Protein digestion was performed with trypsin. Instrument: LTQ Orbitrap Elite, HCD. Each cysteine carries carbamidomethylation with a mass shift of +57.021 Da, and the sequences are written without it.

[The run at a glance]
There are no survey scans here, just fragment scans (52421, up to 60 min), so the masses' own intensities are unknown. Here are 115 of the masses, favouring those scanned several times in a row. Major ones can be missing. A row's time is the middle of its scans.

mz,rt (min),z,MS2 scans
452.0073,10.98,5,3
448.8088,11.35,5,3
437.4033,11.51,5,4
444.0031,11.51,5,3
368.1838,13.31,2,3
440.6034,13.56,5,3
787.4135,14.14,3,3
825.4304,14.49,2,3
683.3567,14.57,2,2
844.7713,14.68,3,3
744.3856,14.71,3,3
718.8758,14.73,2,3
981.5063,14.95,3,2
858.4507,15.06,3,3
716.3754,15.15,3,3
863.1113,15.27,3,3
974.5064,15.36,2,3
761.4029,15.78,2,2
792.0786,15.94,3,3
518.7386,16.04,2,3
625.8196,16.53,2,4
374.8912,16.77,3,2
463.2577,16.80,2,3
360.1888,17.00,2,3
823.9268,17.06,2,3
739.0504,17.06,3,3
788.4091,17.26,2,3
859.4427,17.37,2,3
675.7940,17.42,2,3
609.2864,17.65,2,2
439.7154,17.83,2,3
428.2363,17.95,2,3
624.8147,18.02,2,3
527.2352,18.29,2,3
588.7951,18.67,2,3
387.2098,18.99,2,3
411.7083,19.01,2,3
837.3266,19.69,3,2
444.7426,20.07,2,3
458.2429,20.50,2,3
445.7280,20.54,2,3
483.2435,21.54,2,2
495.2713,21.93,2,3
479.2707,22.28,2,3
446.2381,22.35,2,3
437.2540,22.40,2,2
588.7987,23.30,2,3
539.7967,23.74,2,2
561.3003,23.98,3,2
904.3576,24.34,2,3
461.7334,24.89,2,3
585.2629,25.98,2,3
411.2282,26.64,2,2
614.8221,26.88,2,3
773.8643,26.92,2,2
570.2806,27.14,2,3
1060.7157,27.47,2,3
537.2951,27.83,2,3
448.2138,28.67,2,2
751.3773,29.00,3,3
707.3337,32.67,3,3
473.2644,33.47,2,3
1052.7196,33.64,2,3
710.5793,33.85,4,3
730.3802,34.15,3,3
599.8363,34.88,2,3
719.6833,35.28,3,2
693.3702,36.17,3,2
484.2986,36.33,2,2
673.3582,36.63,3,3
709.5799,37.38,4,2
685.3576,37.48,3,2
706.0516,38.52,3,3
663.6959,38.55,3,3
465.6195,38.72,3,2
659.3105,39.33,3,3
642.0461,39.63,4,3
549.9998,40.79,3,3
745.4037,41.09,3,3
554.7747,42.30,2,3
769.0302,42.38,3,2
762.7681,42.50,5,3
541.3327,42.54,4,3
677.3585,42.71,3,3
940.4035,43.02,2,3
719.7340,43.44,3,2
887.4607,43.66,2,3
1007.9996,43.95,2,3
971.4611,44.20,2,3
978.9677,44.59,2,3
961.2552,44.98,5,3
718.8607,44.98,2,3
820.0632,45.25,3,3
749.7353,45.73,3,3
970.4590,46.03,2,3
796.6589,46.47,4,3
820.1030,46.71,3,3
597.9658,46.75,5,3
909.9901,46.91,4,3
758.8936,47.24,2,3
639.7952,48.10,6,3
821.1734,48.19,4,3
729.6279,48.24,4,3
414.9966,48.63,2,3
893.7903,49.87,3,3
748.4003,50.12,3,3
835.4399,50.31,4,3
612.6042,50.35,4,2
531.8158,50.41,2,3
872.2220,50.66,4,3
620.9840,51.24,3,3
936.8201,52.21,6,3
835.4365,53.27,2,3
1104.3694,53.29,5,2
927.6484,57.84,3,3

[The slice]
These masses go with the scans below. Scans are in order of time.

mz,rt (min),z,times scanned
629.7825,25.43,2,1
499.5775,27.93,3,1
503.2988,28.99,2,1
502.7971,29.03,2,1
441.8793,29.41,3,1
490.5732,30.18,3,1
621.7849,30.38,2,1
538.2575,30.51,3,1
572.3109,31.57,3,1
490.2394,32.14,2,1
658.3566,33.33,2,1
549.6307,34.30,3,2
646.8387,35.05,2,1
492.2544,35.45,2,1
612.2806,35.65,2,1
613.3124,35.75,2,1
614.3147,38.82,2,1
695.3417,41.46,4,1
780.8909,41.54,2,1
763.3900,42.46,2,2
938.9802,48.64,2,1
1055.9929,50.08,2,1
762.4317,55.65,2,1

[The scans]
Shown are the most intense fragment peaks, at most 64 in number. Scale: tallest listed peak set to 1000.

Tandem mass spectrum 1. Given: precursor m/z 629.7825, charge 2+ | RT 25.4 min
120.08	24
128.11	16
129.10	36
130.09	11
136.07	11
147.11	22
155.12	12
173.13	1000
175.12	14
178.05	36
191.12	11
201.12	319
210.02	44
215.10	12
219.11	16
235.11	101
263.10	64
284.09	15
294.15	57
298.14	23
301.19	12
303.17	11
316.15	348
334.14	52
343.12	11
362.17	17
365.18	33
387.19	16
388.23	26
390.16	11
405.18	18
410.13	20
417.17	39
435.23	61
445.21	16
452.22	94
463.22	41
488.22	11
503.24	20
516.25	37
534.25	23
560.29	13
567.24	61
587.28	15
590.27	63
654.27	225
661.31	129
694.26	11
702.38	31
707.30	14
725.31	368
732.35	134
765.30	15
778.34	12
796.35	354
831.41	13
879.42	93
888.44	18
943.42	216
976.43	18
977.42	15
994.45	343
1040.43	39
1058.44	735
Best match: TVDFAASDSAM[+15.9949]K (99%)
Assigned peaks: 120.08 (F immonium), 129.10 (y1-18), 130.09 (y1-17), 147.11 (y1), 173.13 (a2), 191.12 (int(FA-28)), 201.12 (b2), 215.10 (int(VD)), 219.11 (int(FA)), 235.11 (int(DF-28)), 263.10 (int(DF)), 294.15 (y2), 298.14 (b3-18), 301.19 (y3-64), 316.15 (b3), 334.14 (int(DFA)), 362.17 (int(VDF)), 365.18 (y3), 390.16 (y8-17(2+)), 405.18 (int(DFAA)), 445.21 (b4-18), 452.22 (y4), 463.22 (b4), 503.24 (y5-64), 516.25 (b5-18), 534.25 (b5), 567.24 (y5), 587.28 (b6-18), 590.27 (y6-64), 654.27 (y6), 661.31 (y7-64), 707.30 (y7-18), 725.31 (y7), 732.35 (y8-64), 778.34 (y8-18), 796.35 (y8), 879.42 (y9-64), 943.42 (y9), 994.45 (y10-64), 1040.43 (y10-18), 1058.44 (y10)

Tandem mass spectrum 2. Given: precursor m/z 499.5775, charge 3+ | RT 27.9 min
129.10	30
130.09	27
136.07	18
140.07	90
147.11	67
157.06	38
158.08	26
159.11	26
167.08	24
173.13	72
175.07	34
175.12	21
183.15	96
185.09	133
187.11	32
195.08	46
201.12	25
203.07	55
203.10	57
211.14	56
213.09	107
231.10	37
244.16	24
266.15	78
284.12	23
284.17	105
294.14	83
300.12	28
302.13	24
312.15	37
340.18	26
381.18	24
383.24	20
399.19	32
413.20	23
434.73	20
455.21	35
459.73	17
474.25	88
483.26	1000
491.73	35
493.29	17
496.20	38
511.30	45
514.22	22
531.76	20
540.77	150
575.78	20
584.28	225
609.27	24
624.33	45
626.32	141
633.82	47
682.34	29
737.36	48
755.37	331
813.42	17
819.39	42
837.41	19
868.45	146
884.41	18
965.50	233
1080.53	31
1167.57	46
Best match: ETVSDPLEDQVHK (99%)
Assigned peaks: 129.10 (y1-18), 130.09 (y1-17), 147.11 (y1), 159.11 (int(VS-28)), 173.13 (int(TV-28)), 175.07 (int(SD-28)), 183.15 (int(PL-28)), 187.11 (int(VS)), 201.12 (int(TV)), 203.07 (int(SD)), 203.10 (a2), 211.14 (int(PL)), 213.09 (b2-18), 231.10 (b2), 284.12 (int(VSD-18)), 284.17 (y2), 300.12 (int(SDP)), 302.13 (int(VSD)), 312.15 (b3-18), 340.18 (int(PLE)), 383.24 (y3), 399.19 (b4-18), 413.20 (int(SDPL)), 434.73 (y7(2+)), 455.21 (int(DPLE)), 474.25 (y8-18(2+)), 483.26 (y8(2+)), 493.29 (y4-18), 511.30 (y4), 514.22 (b5-18), 531.76 (y9-18(2+)), 540.77 (y9(2+)), 584.28 (y10(2+)), 626.32 (y5), 633.82 (y11(2+)), 682.34 (int(PLEDQV)), 737.36 (y6-18), 755.37 (y6), 868.45 (y7), 965.50 (y8), 1080.53 (y9), 1167.57 (y10)

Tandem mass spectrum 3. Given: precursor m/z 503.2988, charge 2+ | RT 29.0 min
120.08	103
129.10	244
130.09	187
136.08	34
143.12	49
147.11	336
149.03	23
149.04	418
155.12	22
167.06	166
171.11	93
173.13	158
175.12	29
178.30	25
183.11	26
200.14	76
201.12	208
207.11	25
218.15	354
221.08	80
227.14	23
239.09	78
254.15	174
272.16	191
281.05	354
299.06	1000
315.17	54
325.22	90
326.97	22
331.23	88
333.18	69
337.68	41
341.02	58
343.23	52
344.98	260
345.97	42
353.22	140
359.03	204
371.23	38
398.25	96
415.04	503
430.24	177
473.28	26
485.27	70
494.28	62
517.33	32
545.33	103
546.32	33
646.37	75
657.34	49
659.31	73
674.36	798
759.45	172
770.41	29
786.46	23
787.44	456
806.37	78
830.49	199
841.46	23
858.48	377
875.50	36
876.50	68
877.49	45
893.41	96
Best match: RLQFEIAK isolated at M+1 (99%)
Assigned peaks: 120.08 (F immonium), 129.10 (y1-18), 130.09 (y1-17), 147.11 (y1), 200.14 (y2-18), 201.12 (y2-17), 218.15 (y2), 331.23 (y3), 337.68 (b5(2+)), 398.25 (b3), 494.28 (parent-17(2+)), 646.37 (a5), 657.34 (b5-17), 674.36 (b5), 759.45 (a6), 770.41 (b6-17), 787.44 (b6), 830.49 (a7), 841.46 (b7-17), 858.48 (b7)

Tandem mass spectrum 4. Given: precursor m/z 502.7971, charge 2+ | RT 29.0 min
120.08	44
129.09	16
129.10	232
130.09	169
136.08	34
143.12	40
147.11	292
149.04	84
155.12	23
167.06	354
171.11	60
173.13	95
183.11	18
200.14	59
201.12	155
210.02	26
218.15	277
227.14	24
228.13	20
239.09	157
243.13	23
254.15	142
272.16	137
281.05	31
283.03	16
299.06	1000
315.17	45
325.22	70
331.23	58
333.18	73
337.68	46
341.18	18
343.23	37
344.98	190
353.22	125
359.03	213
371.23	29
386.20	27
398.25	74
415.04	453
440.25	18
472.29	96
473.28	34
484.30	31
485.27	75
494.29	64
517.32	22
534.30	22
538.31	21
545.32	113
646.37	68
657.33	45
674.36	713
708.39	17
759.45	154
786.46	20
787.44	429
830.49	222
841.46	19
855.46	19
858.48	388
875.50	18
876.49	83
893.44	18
Best match: RLQFEIAK (99%)
Assigned peaks: 120.08 (F immonium), 129.10 (y1-18), 130.09 (y1-17), 147.11 (y1), 200.14 (y2-18), 201.12 (y2-17), 218.15 (y2), 243.13 (int(EI)), 331.23 (y3), 337.68 (b5(2+)), 398.25 (b3), 494.29 (parent-17(2+)), 517.32 (a4), 545.32 (b4), 646.37 (a5), 657.33 (b5-17), 674.36 (b5), 759.45 (a6), 787.44 (b6), 830.49 (a7), 841.46 (b7-17), 858.48 (b7)

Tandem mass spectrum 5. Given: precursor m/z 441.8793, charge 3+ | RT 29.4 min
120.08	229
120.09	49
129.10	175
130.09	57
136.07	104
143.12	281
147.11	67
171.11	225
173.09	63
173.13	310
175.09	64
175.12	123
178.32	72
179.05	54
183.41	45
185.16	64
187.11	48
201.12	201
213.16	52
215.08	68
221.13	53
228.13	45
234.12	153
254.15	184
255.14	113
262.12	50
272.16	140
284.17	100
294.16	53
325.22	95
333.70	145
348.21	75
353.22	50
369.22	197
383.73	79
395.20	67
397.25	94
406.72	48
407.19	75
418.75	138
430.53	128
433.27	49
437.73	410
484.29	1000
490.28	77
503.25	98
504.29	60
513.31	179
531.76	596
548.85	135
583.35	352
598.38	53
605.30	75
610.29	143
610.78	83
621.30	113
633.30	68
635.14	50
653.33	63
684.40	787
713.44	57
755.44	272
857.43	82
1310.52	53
Best match: NFGMPRPEGYR (98%)
Assigned peaks: 120.08 (F immonium), 136.07 (Y immonium), 175.12 (y1), 234.12 (a2), 262.12 (b2), 395.20 (y3), 437.73 (y7(2+)), 503.25 (y8(2+)), 531.76 (y9(2+)), 605.30 (y10(2+)), 621.30 (y5), 857.43 (y7-17)

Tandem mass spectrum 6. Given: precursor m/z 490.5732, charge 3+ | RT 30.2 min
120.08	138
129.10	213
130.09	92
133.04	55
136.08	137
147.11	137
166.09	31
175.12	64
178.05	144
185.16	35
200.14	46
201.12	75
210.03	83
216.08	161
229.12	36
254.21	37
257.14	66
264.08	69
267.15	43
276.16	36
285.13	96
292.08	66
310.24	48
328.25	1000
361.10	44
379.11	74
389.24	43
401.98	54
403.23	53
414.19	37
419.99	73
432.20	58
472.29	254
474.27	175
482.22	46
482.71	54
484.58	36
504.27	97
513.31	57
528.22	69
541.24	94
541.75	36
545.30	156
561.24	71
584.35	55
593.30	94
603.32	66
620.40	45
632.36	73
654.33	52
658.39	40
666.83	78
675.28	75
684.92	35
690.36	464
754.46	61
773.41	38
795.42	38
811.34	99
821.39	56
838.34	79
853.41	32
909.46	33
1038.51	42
Best match: HFFENYKDLEK (99%)
Assigned peaks: 120.08 (F immonium), 129.10 (y1-18), 130.09 (y1-17), 136.08 (Y immonium), 147.11 (y1), 257.14 (a2), 276.16 (y2), 285.13 (b2), 389.24 (y3), 414.19 (b3-18), 432.20 (b3), 484.58 (parent-18(3+)), 504.27 (y4), 541.24 (b8(2+)), 561.24 (b4), 593.30 (y9(2+)), 632.36 (y5), 666.83 (y10(2+)), 675.28 (b5), 795.42 (y6), 838.34 (b6), 909.46 (y7), 1038.51 (y8)

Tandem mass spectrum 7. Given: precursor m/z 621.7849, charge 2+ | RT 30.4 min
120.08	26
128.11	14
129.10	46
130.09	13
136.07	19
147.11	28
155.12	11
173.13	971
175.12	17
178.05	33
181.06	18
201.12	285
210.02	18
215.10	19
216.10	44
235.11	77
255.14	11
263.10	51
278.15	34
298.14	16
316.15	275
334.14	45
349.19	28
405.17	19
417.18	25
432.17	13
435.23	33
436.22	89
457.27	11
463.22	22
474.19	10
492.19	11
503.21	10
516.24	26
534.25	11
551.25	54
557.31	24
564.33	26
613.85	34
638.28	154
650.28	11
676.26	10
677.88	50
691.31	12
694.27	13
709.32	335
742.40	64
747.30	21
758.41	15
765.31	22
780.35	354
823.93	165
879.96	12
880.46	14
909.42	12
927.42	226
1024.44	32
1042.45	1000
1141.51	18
Against scan 1, this peptide measures about 16.00 Da lighter. Recurring here: that scan's b2, b3, b4, b5 and y1. Shifted by that mass: that scan's y2 to 278.15, y3 to 349.19, y4 to 436.22, y5 to 551.25, y6 to 638.28.
Best match: TVDFAASDSAMK (99%)
Assigned peaks: 120.08 (F immonium), 129.10 (y1-18), 130.09 (y1-17), 147.11 (y1), 173.13 (a2), 201.12 (b2), 215.10 (int(VD)), 235.11 (int(DF-28)), 263.10 (int(DF)), 278.15 (y2), 298.14 (b3-18), 316.15 (b3), 334.14 (int(DFA)), 349.19 (y3), 405.17 (int(DFAA)), 436.22 (y4), 463.22 (b4), 516.24 (b5-18), 534.25 (b5), 551.25 (y5), 638.28 (y6), 691.31 (y7-18), 709.32 (y7), 780.35 (y8), 909.42 (y9-18), 927.42 (y9), 1024.44 (y10-18), 1042.45 (y10), 1141.51 (y11)

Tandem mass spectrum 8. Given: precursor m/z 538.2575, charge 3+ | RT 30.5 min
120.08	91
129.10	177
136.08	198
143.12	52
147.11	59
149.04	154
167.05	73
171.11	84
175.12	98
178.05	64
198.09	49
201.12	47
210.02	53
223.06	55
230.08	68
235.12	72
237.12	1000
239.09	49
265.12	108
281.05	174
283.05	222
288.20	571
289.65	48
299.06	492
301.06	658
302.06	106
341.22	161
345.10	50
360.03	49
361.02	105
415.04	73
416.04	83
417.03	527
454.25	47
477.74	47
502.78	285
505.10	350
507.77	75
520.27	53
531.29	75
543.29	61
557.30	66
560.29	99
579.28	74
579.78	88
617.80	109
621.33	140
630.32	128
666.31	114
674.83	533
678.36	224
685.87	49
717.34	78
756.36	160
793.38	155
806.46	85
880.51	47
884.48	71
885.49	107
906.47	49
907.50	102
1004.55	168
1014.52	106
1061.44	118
Best match: TYNDDPTKFQDLR (99%)
Assigned peaks: 120.08 (F immonium), 136.08 (Y immonium), 175.12 (y1), 230.08 (int(ND)), 237.12 (a2), 265.12 (b2), 288.20 (y2), 345.10 (int(NDD)), 454.25 (y7(2+)), 502.78 (y8(2+)), 531.29 (y4), 560.29 (y9(2+)), 617.80 (y10(2+)), 666.31 (y11-17(2+)), 674.83 (y11(2+)), 678.36 (y5), 756.36 (y12(2+)), 806.46 (y6), 907.50 (y7), 1004.55 (y8)

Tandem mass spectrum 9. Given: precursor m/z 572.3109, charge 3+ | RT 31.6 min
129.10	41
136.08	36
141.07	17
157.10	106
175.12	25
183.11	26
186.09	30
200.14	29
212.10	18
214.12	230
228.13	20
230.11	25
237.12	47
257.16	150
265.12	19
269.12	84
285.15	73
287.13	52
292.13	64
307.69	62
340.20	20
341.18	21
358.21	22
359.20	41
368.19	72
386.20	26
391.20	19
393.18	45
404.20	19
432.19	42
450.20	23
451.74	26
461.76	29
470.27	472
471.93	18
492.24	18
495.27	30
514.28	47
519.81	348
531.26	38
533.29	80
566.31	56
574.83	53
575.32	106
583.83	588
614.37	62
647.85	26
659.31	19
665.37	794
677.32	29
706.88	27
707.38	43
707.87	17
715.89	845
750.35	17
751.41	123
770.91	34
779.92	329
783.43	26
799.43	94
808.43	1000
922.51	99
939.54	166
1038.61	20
Best match: VGGATYQVPVEVRPSR (99%)
Assigned peaks: 129.10 (a2), 136.08 (Y immonium), 157.10 (b2), 175.12 (y1), 186.09 (int(GGA)), 200.14 (int(QV-28)), 212.10 (int(GAT-18)), 214.12 (b3), 228.13 (int(QV)), 230.11 (int(GAT)), 237.12 (int(TY-28)), 257.16 (a4), 265.12 (int(TY)), 285.15 (b4), 287.13 (int(GGAT)), 292.13 (int(YQ)), 307.69 (y5(2+)), 358.21 (a5), 359.20 (y3), 368.19 (b5-18), 386.20 (b5), 391.20 (int(YQV)), 393.18 (int(TYQ)), 461.76 (y8-17(2+)), 470.27 (y8(2+)), 492.24 (int(TYQV)), 519.81 (y9(2+)), 531.26 (b6-18), 566.31 (parent-18(3+)), 574.83 (y10-18(2+)), 575.32 (y10-17(2+)), 583.83 (y10(2+)), 614.37 (y5), 659.31 (b7-18), 665.37 (y11(2+)), 677.32 (b7), 706.88 (y12-18(2+)), 707.38 (y12-17(2+)), 715.89 (y12(2+)), 751.41 (y13(2+)), 770.91 (b15(2+)), 779.92 (y14(2+)), 799.43 (y15-18(2+)), 808.43 (y15(2+)), 922.51 (y8-17), 939.54 (y8), 1038.61 (y9)

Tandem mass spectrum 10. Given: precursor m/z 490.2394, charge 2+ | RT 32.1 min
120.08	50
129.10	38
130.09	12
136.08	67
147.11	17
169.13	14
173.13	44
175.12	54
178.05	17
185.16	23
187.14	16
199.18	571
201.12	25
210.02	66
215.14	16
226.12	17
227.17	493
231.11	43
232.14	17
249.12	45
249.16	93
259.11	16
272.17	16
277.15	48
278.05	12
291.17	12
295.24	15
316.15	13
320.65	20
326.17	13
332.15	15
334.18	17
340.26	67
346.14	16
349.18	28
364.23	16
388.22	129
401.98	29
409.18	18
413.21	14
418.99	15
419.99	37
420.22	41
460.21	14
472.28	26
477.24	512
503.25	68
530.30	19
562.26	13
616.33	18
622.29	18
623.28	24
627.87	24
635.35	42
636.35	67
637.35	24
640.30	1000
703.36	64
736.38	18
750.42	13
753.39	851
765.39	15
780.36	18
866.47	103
Best match: EFSLDPSGK (99%)
Assigned peaks: 120.08 (F immonium), 129.10 (y1-18), 130.09 (y1-17), 147.11 (y1), 249.12 (a2), 259.11 (b2-18), 291.17 (y3), 346.14 (b3-18), 388.22 (y4), 503.25 (y5), 616.33 (y6), 703.36 (y7)

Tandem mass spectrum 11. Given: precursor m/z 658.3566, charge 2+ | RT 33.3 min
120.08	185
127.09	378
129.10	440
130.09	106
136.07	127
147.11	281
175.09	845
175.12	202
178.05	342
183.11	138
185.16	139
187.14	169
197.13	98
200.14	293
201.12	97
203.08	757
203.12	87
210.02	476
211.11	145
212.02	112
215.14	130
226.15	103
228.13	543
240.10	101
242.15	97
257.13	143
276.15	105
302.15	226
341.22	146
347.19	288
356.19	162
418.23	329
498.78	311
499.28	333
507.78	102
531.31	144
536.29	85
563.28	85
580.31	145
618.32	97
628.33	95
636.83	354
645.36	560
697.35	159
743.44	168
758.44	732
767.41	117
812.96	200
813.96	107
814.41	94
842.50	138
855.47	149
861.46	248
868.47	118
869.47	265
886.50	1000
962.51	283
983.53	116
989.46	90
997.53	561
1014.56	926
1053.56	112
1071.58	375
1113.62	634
Best match: AMVQQINLAAEK (99%)
Assigned peaks: 129.10 (y1-18), 130.09 (y1-17), 147.11 (y1), 175.09 (a2), 200.14 (int(VQ-28)), 203.08 (b2), 228.13 (int(VQ)), 242.15 (int(QI)), 276.15 (y2), 302.15 (b3), 341.22 (int(INL)), 347.19 (y3), 356.19 (int(VQQ)), 418.23 (y4), 498.78 (y9-18(2+)), 499.28 (y9-18(2+) iso1), 507.78 (y9(2+)), 531.31 (y5), 628.33 (y6-17), 645.36 (y6), 758.44 (y7), 869.47 (y8-17), 886.50 (y8), 997.53 (y9-17), 1014.56 (y9), 1113.62 (y10)

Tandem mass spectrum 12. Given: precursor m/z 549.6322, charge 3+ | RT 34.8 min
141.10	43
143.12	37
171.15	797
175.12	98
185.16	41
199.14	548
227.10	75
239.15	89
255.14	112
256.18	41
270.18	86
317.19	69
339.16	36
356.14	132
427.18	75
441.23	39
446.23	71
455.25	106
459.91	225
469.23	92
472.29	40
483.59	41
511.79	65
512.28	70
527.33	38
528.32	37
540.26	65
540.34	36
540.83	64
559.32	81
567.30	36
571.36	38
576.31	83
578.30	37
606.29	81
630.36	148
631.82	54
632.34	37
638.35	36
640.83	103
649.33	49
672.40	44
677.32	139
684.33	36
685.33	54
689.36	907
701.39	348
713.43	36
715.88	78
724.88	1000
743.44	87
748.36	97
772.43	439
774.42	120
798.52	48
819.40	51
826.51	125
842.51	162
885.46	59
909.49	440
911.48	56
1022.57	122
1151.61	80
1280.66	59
Best match: VVAPEELHAAALEAAR (99%)
Assigned peaks: 171.15 (a2), 175.12 (y1), 199.14 (b2), 227.10 (int(PE)), 270.18 (b3), 317.19 (y3), 356.14 (int(PEE)), 427.18 (int(APEE)), 446.23 (y4), 455.25 (y9(2+)), 459.91 (y13(3+)), 469.23 (int(PEEL)), 483.59 (y14(3+)), 511.79 (y10(2+)), 559.32 (y5), 576.31 (y11(2+)), 606.29 (int(PEELH)), 630.36 (y6), 631.82 (y12-18(2+)), 640.83 (y12(2+)), 677.32 (int(PEELHA)), 689.36 (y13(2+)), 701.39 (y7), 715.88 (y14-18(2+)), 724.88 (y14(2+)), 772.43 (y8), 909.49 (y9), 1022.57 (y10), 1151.61 (y11), 1280.66 (y12)

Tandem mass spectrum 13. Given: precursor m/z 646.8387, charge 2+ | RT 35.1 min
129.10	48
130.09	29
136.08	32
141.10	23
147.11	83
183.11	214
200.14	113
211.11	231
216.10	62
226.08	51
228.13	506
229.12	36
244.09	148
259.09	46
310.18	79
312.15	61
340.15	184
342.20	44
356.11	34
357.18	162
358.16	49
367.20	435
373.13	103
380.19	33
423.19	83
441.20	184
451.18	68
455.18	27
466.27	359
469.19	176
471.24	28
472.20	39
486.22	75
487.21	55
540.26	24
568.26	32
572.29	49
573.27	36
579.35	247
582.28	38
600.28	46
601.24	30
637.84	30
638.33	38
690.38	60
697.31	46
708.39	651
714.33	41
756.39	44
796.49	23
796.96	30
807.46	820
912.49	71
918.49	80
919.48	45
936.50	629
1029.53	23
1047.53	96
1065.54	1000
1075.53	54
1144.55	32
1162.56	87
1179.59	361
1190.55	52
Best match: LNEEVEIVGYK (99%)
Assigned peaks: 129.10 (y1-18), 130.09 (y1-17), 136.08 (Y immonium), 147.11 (y1), 200.14 (a2), 211.11 (b2-17), 216.10 (int(NE-28)), 226.08 (int(NE-18)), 228.13 (b2), 229.12 (int(EV)), 244.09 (int(NE)), 259.09 (int(EE)), 310.18 (y2), 340.15 (b3-17), 342.20 (int(VEI)), 357.18 (b3), 358.16 (int(EEV)), 367.20 (y3), 373.13 (int(NEE)), 466.27 (y4), 469.19 (b4-17), 471.24 (int(EVEI)), 472.20 (int(NEEV)), 486.22 (b4), 487.21 (int(EEVE)), 568.26 (b5-17), 579.35 (y5), 637.84 (parent-18(2+)), 638.33 (parent-17(2+)), 690.38 (y6-18), 697.31 (b6-17), 708.39 (y6), 714.33 (b6), 807.46 (y7), 918.49 (y8-18), 919.48 (y8-17), 936.50 (y8), 1047.53 (y9-18), 1065.54 (y9), 1162.56 (y10-17), 1179.59 (y10)

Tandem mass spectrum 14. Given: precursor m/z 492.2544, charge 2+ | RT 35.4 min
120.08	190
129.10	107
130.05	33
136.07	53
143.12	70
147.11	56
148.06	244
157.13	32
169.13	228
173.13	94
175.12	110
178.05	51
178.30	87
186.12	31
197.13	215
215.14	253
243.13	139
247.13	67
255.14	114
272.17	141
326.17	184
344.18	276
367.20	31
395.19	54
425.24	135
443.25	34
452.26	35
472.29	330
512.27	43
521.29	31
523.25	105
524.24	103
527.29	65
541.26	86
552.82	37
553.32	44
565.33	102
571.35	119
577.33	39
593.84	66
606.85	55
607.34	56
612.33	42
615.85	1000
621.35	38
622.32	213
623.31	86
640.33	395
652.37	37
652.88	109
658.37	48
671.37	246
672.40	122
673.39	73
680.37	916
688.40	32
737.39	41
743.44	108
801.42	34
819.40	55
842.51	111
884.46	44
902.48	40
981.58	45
Best match: QSPVEVPVE (99%)
Assigned peaks: 130.05 (y1-18), 148.06 (y1), 247.13 (y2), 326.17 (y3-18), 344.18 (y3), 395.19 (b4-17), 425.24 (y4-18), 443.25 (y4), 523.25 (b5-18), 524.24 (b5-17), 541.26 (b5), 612.33 (a6), 622.32 (b6-18), 640.33 (b6), 737.39 (b7)

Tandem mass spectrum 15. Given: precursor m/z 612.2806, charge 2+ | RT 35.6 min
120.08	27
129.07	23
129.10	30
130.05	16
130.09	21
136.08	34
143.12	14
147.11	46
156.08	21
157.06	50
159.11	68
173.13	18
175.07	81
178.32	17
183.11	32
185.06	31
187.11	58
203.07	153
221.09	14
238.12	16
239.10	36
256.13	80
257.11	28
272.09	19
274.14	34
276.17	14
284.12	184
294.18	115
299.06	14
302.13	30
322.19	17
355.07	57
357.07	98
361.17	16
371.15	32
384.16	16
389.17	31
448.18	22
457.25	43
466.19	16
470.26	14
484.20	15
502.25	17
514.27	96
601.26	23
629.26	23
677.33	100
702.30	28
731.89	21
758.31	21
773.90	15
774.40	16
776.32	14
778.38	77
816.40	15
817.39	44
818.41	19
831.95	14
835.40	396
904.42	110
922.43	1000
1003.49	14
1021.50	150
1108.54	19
Best match: N[+0.9840]SVSGTYGYFK (98%)
Assigned peaks: 120.08 (F immonium), 129.10 (y1-18), 130.09 (y1-17), 136.08 (Y immonium), 147.11 (y1), 159.11 (int(SV-28)), 175.07 (a2), 185.06 (b2-18), 187.11 (int(SV)), 203.07 (b2), 274.14 (a3), 276.17 (y2-18), 284.12 (b3-18), 294.18 (y2), 302.13 (b3), 361.17 (a4), 371.15 (b4-18), 384.16 (int(YGY)), 389.17 (b4), 457.25 (y3), 502.25 (y9-18(2+)), 514.27 (y4), 677.33 (y5), 778.38 (y6), 817.39 (y7-18), 835.40 (y7), 904.42 (y8-18), 922.43 (y8), 1003.49 (y9-18), 1021.50 (y9), 1108.54 (y10)

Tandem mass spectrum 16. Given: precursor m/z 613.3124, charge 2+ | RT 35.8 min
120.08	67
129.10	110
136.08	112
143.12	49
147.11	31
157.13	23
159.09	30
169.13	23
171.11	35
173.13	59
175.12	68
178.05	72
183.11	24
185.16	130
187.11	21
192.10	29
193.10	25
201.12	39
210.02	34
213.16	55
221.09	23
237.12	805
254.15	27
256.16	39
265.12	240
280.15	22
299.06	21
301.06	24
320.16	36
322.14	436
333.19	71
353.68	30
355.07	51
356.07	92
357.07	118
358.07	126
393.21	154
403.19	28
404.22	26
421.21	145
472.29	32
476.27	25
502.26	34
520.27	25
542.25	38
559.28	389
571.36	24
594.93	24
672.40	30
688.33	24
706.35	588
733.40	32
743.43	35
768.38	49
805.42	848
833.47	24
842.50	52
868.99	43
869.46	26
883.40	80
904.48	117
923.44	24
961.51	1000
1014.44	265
Best match: TYGVVFPEGTR (99%)
Assigned peaks: 120.08 (F immonium), 136.08 (Y immonium), 175.12 (y1), 237.12 (a2), 256.16 (int(GVV)), 265.12 (b2), 280.15 (y5(2+)), 320.16 (int(YGV)), 322.14 (b3), 333.19 (y3), 353.68 (y6(2+)), 393.21 (a4), 403.19 (b4-18), 421.21 (b4), 502.26 (b5-18), 520.27 (b5), 542.25 (y5-17), 559.28 (y5), 688.33 (y6-18), 706.35 (y6), 805.42 (y7), 904.48 (y8), 961.51 (y9)

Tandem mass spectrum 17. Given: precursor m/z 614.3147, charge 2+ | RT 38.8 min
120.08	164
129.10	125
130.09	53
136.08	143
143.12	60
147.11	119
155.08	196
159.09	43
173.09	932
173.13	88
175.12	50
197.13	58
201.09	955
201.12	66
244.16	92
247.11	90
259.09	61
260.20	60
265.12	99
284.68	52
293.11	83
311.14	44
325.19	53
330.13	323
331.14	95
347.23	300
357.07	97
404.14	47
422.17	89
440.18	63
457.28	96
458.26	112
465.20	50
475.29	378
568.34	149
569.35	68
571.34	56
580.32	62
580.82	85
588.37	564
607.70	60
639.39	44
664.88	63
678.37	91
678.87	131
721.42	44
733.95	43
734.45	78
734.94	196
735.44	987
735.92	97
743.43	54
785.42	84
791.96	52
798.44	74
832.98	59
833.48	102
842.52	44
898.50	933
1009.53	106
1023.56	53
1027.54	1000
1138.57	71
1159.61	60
Best match: AEEYFIQSLK (99%)
Assigned peaks: 120.08 (F immonium), 129.10 (y1-18), 130.09 (y1-17), 136.08 (Y immonium), 147.11 (y1), 173.09 (a2), 173.13 (int(SL-28)), 201.09 (b2), 201.12 (int(SL)), 259.09 (int(EE)), 260.20 (y2), 265.12 (int(EY-28)), 293.11 (int(EY)), 311.14 (int(YF)), 330.13 (b3), 347.23 (y3), 440.18 (int(EYF)), 457.28 (y4-18), 458.26 (y4-17), 475.29 (y4), 571.34 (y5-17), 588.37 (y5), 735.44 (y6), 898.50 (y7), 1009.53 (y8-18), 1027.54 (y8), 1138.57 (y9-18)

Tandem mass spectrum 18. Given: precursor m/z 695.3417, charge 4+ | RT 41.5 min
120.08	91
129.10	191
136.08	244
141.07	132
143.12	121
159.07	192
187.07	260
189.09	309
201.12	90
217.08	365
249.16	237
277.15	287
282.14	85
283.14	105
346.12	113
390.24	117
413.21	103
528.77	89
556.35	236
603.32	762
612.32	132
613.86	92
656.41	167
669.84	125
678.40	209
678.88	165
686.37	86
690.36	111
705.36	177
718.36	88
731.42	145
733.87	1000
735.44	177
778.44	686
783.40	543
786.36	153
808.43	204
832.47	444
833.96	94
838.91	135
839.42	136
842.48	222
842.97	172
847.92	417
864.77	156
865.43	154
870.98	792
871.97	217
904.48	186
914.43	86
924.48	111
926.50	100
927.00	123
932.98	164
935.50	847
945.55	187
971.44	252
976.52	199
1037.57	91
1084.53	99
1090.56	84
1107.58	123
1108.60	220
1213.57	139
Best match: GEEDNKIQGLEVGADDYITKPFSPR (99%)
Assigned peaks: 120.08 (F immonium), 136.08 (Y immonium), 159.07 (a2), 187.07 (b2), 249.16 (int(YI-28)), 277.15 (int(YI)), 603.32 (y5), 612.32 (y10(2+)), 669.84 (y11(2+)), 705.36 (y12(2+)), 731.42 (y6), 733.87 (y13(2+)), 783.40 (y14(2+)), 786.36 (b7), 832.47 (y7), 838.91 (y15-18(2+)), 839.42 (y15-17(2+)), 847.92 (y15(2+)), 864.77 (y23(3+)), 914.43 (b8), 932.98 (y17(2+)), 945.55 (y8), 971.44 (b9), 1084.53 (b10), 1108.60 (y9), 1213.57 (b11)

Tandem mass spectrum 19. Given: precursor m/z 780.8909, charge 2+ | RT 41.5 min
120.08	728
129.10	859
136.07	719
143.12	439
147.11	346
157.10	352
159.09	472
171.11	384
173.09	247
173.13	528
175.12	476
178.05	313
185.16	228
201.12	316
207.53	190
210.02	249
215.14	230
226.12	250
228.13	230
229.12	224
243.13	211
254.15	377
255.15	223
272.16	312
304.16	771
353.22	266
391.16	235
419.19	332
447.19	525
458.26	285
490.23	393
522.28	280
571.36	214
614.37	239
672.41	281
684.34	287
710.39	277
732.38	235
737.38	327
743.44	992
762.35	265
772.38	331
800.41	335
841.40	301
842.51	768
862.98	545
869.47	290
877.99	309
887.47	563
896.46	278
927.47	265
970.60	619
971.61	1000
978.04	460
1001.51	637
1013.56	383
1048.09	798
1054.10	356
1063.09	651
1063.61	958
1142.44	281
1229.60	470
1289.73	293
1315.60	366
Best match: SPFDINSWRPDVK (99%)
Assigned peaks: 120.08 (F immonium), 129.10 (y1-18), 147.11 (y1), 157.10 (a2), 159.09 (W immonium), 304.16 (a3), 447.19 (b4), 458.26 (y4), 490.23 (int(FDIN)), 614.37 (y5), 737.38 (y12(2+)), 772.38 (parent-17(2+)), 869.47 (y7-18), 887.47 (y7), 1001.51 (y8), 1229.60 (y10), 1315.60 (b11)

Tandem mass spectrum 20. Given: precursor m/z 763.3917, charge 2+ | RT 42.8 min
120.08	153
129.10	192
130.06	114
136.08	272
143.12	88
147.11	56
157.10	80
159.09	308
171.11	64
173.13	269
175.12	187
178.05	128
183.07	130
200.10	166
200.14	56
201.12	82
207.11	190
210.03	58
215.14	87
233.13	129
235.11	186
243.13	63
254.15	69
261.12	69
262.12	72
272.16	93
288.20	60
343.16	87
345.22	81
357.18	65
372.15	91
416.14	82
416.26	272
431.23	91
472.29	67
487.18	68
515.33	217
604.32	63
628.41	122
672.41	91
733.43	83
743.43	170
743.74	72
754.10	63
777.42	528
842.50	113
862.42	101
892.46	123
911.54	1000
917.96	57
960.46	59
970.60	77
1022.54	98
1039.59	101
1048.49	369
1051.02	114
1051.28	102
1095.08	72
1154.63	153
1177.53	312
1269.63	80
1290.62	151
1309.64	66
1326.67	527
Best match: AQGDN[+0.9840]QPWLVAGIR (99%)
Assigned peaks: 159.09 (W immonium), 175.12 (y1), 183.07 (b2-17), 200.10 (b2), 288.20 (y2), 345.22 (y3), 372.15 (b4), 416.14 (int(QGDN[+0.9840])), 416.26 (y4), 487.18 (b5), 515.33 (y5), 628.41 (y6), 911.54 (y8), 1039.59 (y9), 1154.63 (y10), 1309.64 (y12-17), 1326.67 (y12)

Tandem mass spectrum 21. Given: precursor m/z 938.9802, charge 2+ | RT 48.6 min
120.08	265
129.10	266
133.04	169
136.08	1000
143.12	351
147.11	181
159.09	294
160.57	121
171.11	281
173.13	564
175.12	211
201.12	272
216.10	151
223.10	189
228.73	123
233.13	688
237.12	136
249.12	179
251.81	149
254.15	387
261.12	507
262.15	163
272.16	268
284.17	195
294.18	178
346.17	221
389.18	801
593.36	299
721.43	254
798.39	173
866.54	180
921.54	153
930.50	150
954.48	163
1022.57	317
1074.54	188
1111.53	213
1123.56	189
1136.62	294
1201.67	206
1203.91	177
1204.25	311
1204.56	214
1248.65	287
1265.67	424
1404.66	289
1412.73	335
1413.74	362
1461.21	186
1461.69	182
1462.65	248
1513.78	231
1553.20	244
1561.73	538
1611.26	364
Best match: ISYTFENTTVQSVLFK (90%)
Assigned peaks: 120.08 (F immonium), 129.10 (y1-18), 136.08 (Y immonium), 147.11 (y1), 173.13 (a2), 201.12 (b2), 294.18 (y2), 346.17 (b3-18), 593.36 (y5), 721.43 (y6), 921.54 (y8), 1022.57 (y9), 1136.62 (y10), 1248.65 (y11-17), 1265.67 (y11), 1412.73 (y12), 1413.74 (y12 iso1), 1513.78 (y13)

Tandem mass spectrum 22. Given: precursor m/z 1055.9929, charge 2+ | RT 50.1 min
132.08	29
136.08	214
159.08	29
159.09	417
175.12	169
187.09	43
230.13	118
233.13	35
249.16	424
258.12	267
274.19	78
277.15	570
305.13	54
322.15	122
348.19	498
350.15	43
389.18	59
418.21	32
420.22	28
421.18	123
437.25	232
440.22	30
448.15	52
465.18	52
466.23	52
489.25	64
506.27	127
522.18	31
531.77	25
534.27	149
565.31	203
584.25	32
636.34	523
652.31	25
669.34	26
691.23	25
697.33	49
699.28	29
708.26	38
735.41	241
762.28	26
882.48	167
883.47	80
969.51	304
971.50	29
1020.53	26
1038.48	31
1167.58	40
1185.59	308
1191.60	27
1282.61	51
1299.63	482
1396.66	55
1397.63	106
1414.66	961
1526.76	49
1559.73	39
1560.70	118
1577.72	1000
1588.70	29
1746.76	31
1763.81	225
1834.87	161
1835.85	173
Best match: LYAWYDNESSFVAQYVR (99%)
Assigned peaks: 136.08 (Y immonium), 159.09 (W immonium), 175.12 (y1), 230.13 (int(AW-28)), 249.16 (a2), 258.12 (int(AW)), 274.19 (y2), 277.15 (b2), 322.15 (int(WY-28)), 348.19 (b3), 350.15 (int(WY)), 420.22 (y3-17), 421.18 (int(YAW)), 437.25 (y3), 465.18 (int(WYD)), 506.27 (a4), 522.18 (int(YDNE)), 534.27 (b4), 565.31 (y4), 584.25 (int(YAWY)), 636.34 (y5), 669.34 (a5), 697.33 (b5), 735.41 (y6), 882.48 (y7), 969.51 (y8), 1167.58 (y10-18), 1185.59 (y10), 1282.61 (y11-17), 1299.63 (y11), 1397.63 (y12-17), 1414.66 (y12), 1560.70 (y13-17), 1577.72 (y13), 1746.76 (y14-17), 1763.81 (y14)

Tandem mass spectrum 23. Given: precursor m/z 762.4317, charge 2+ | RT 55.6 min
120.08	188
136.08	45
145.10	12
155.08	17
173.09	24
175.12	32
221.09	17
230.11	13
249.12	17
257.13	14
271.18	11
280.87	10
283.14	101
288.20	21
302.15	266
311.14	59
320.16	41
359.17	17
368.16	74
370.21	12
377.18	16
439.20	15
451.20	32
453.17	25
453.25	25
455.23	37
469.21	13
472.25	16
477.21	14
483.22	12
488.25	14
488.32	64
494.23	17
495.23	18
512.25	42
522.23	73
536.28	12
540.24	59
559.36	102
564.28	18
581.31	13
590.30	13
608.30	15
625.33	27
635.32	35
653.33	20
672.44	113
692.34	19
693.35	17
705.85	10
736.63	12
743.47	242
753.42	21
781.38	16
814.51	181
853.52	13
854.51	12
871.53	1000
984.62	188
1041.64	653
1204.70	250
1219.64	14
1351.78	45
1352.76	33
Best match: ATFYGIGAALASIIR (99%)
Assigned peaks: 120.08 (F immonium), 136.08 (Y immonium), 145.10 (a2), 155.08 (b2-18), 173.09 (b2), 175.12 (y1), 221.09 (int(YG)), 249.12 (int(TF)), 271.18 (y2-17), 283.14 (int(FY-28)), 288.20 (y2), 302.15 (b3-18), 311.14 (int(FY)), 320.16 (b3), 368.16 (int(FYG)), 455.23 (a4), 469.21 (int(TFYG)), 483.22 (b4), 488.32 (y4), 512.25 (a5), 522.23 (b5-18), 540.24 (b5), 559.36 (y5), 625.33 (a6), 635.32 (b6-18), 653.33 (b6), 672.44 (y6), 692.34 (b7-18), 743.47 (y7), 753.42 (parent-18(2+)), 781.38 (b8), 814.51 (y8), 853.52 (y9-18), 854.51 (y9-17), 871.53 (y9), 984.62 (y10), 1041.64 (y11), 1204.70 (y12), 1351.78 (y13)

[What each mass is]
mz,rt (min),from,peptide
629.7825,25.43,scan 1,TVDFAASDSAM[+15.9949]K
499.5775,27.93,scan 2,ETVSDPLEDQVHK
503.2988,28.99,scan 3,RLQFEIAK isolated at M+1
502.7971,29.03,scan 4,RLQFEIAK
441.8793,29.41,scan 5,NFGMPRPEGYR
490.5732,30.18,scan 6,HFFENYKDLEK
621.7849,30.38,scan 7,TVDFAASDSAMK
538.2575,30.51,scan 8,TYNDDPTKFQDLR
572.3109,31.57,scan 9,VGGATYQVPVEVRPSR
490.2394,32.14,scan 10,EFSLDPSGK
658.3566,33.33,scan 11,AMVQQINLAAEK
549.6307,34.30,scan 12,VVAPEELHAAALEAAR
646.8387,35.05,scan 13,LNEEVEIVGYK
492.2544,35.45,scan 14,QSPVEVPVE
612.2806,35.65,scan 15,N[+0.9840]SVSGTYGYFK
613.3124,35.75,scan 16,TYGVVFPEGTR
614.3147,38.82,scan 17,AEEYFIQSLK
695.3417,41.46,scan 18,GEEDNKIQGLEVGADDYITKPFSPR
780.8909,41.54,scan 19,SPFDINSWRPDVK
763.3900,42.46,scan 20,AQGDN[+0.9840]QPWLVAGIR
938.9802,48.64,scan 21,ISYTFENTTVQSVLFK
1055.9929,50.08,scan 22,LYAWYDNESSFVAQYVR
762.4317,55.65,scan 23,ATFYGIGAALASIIR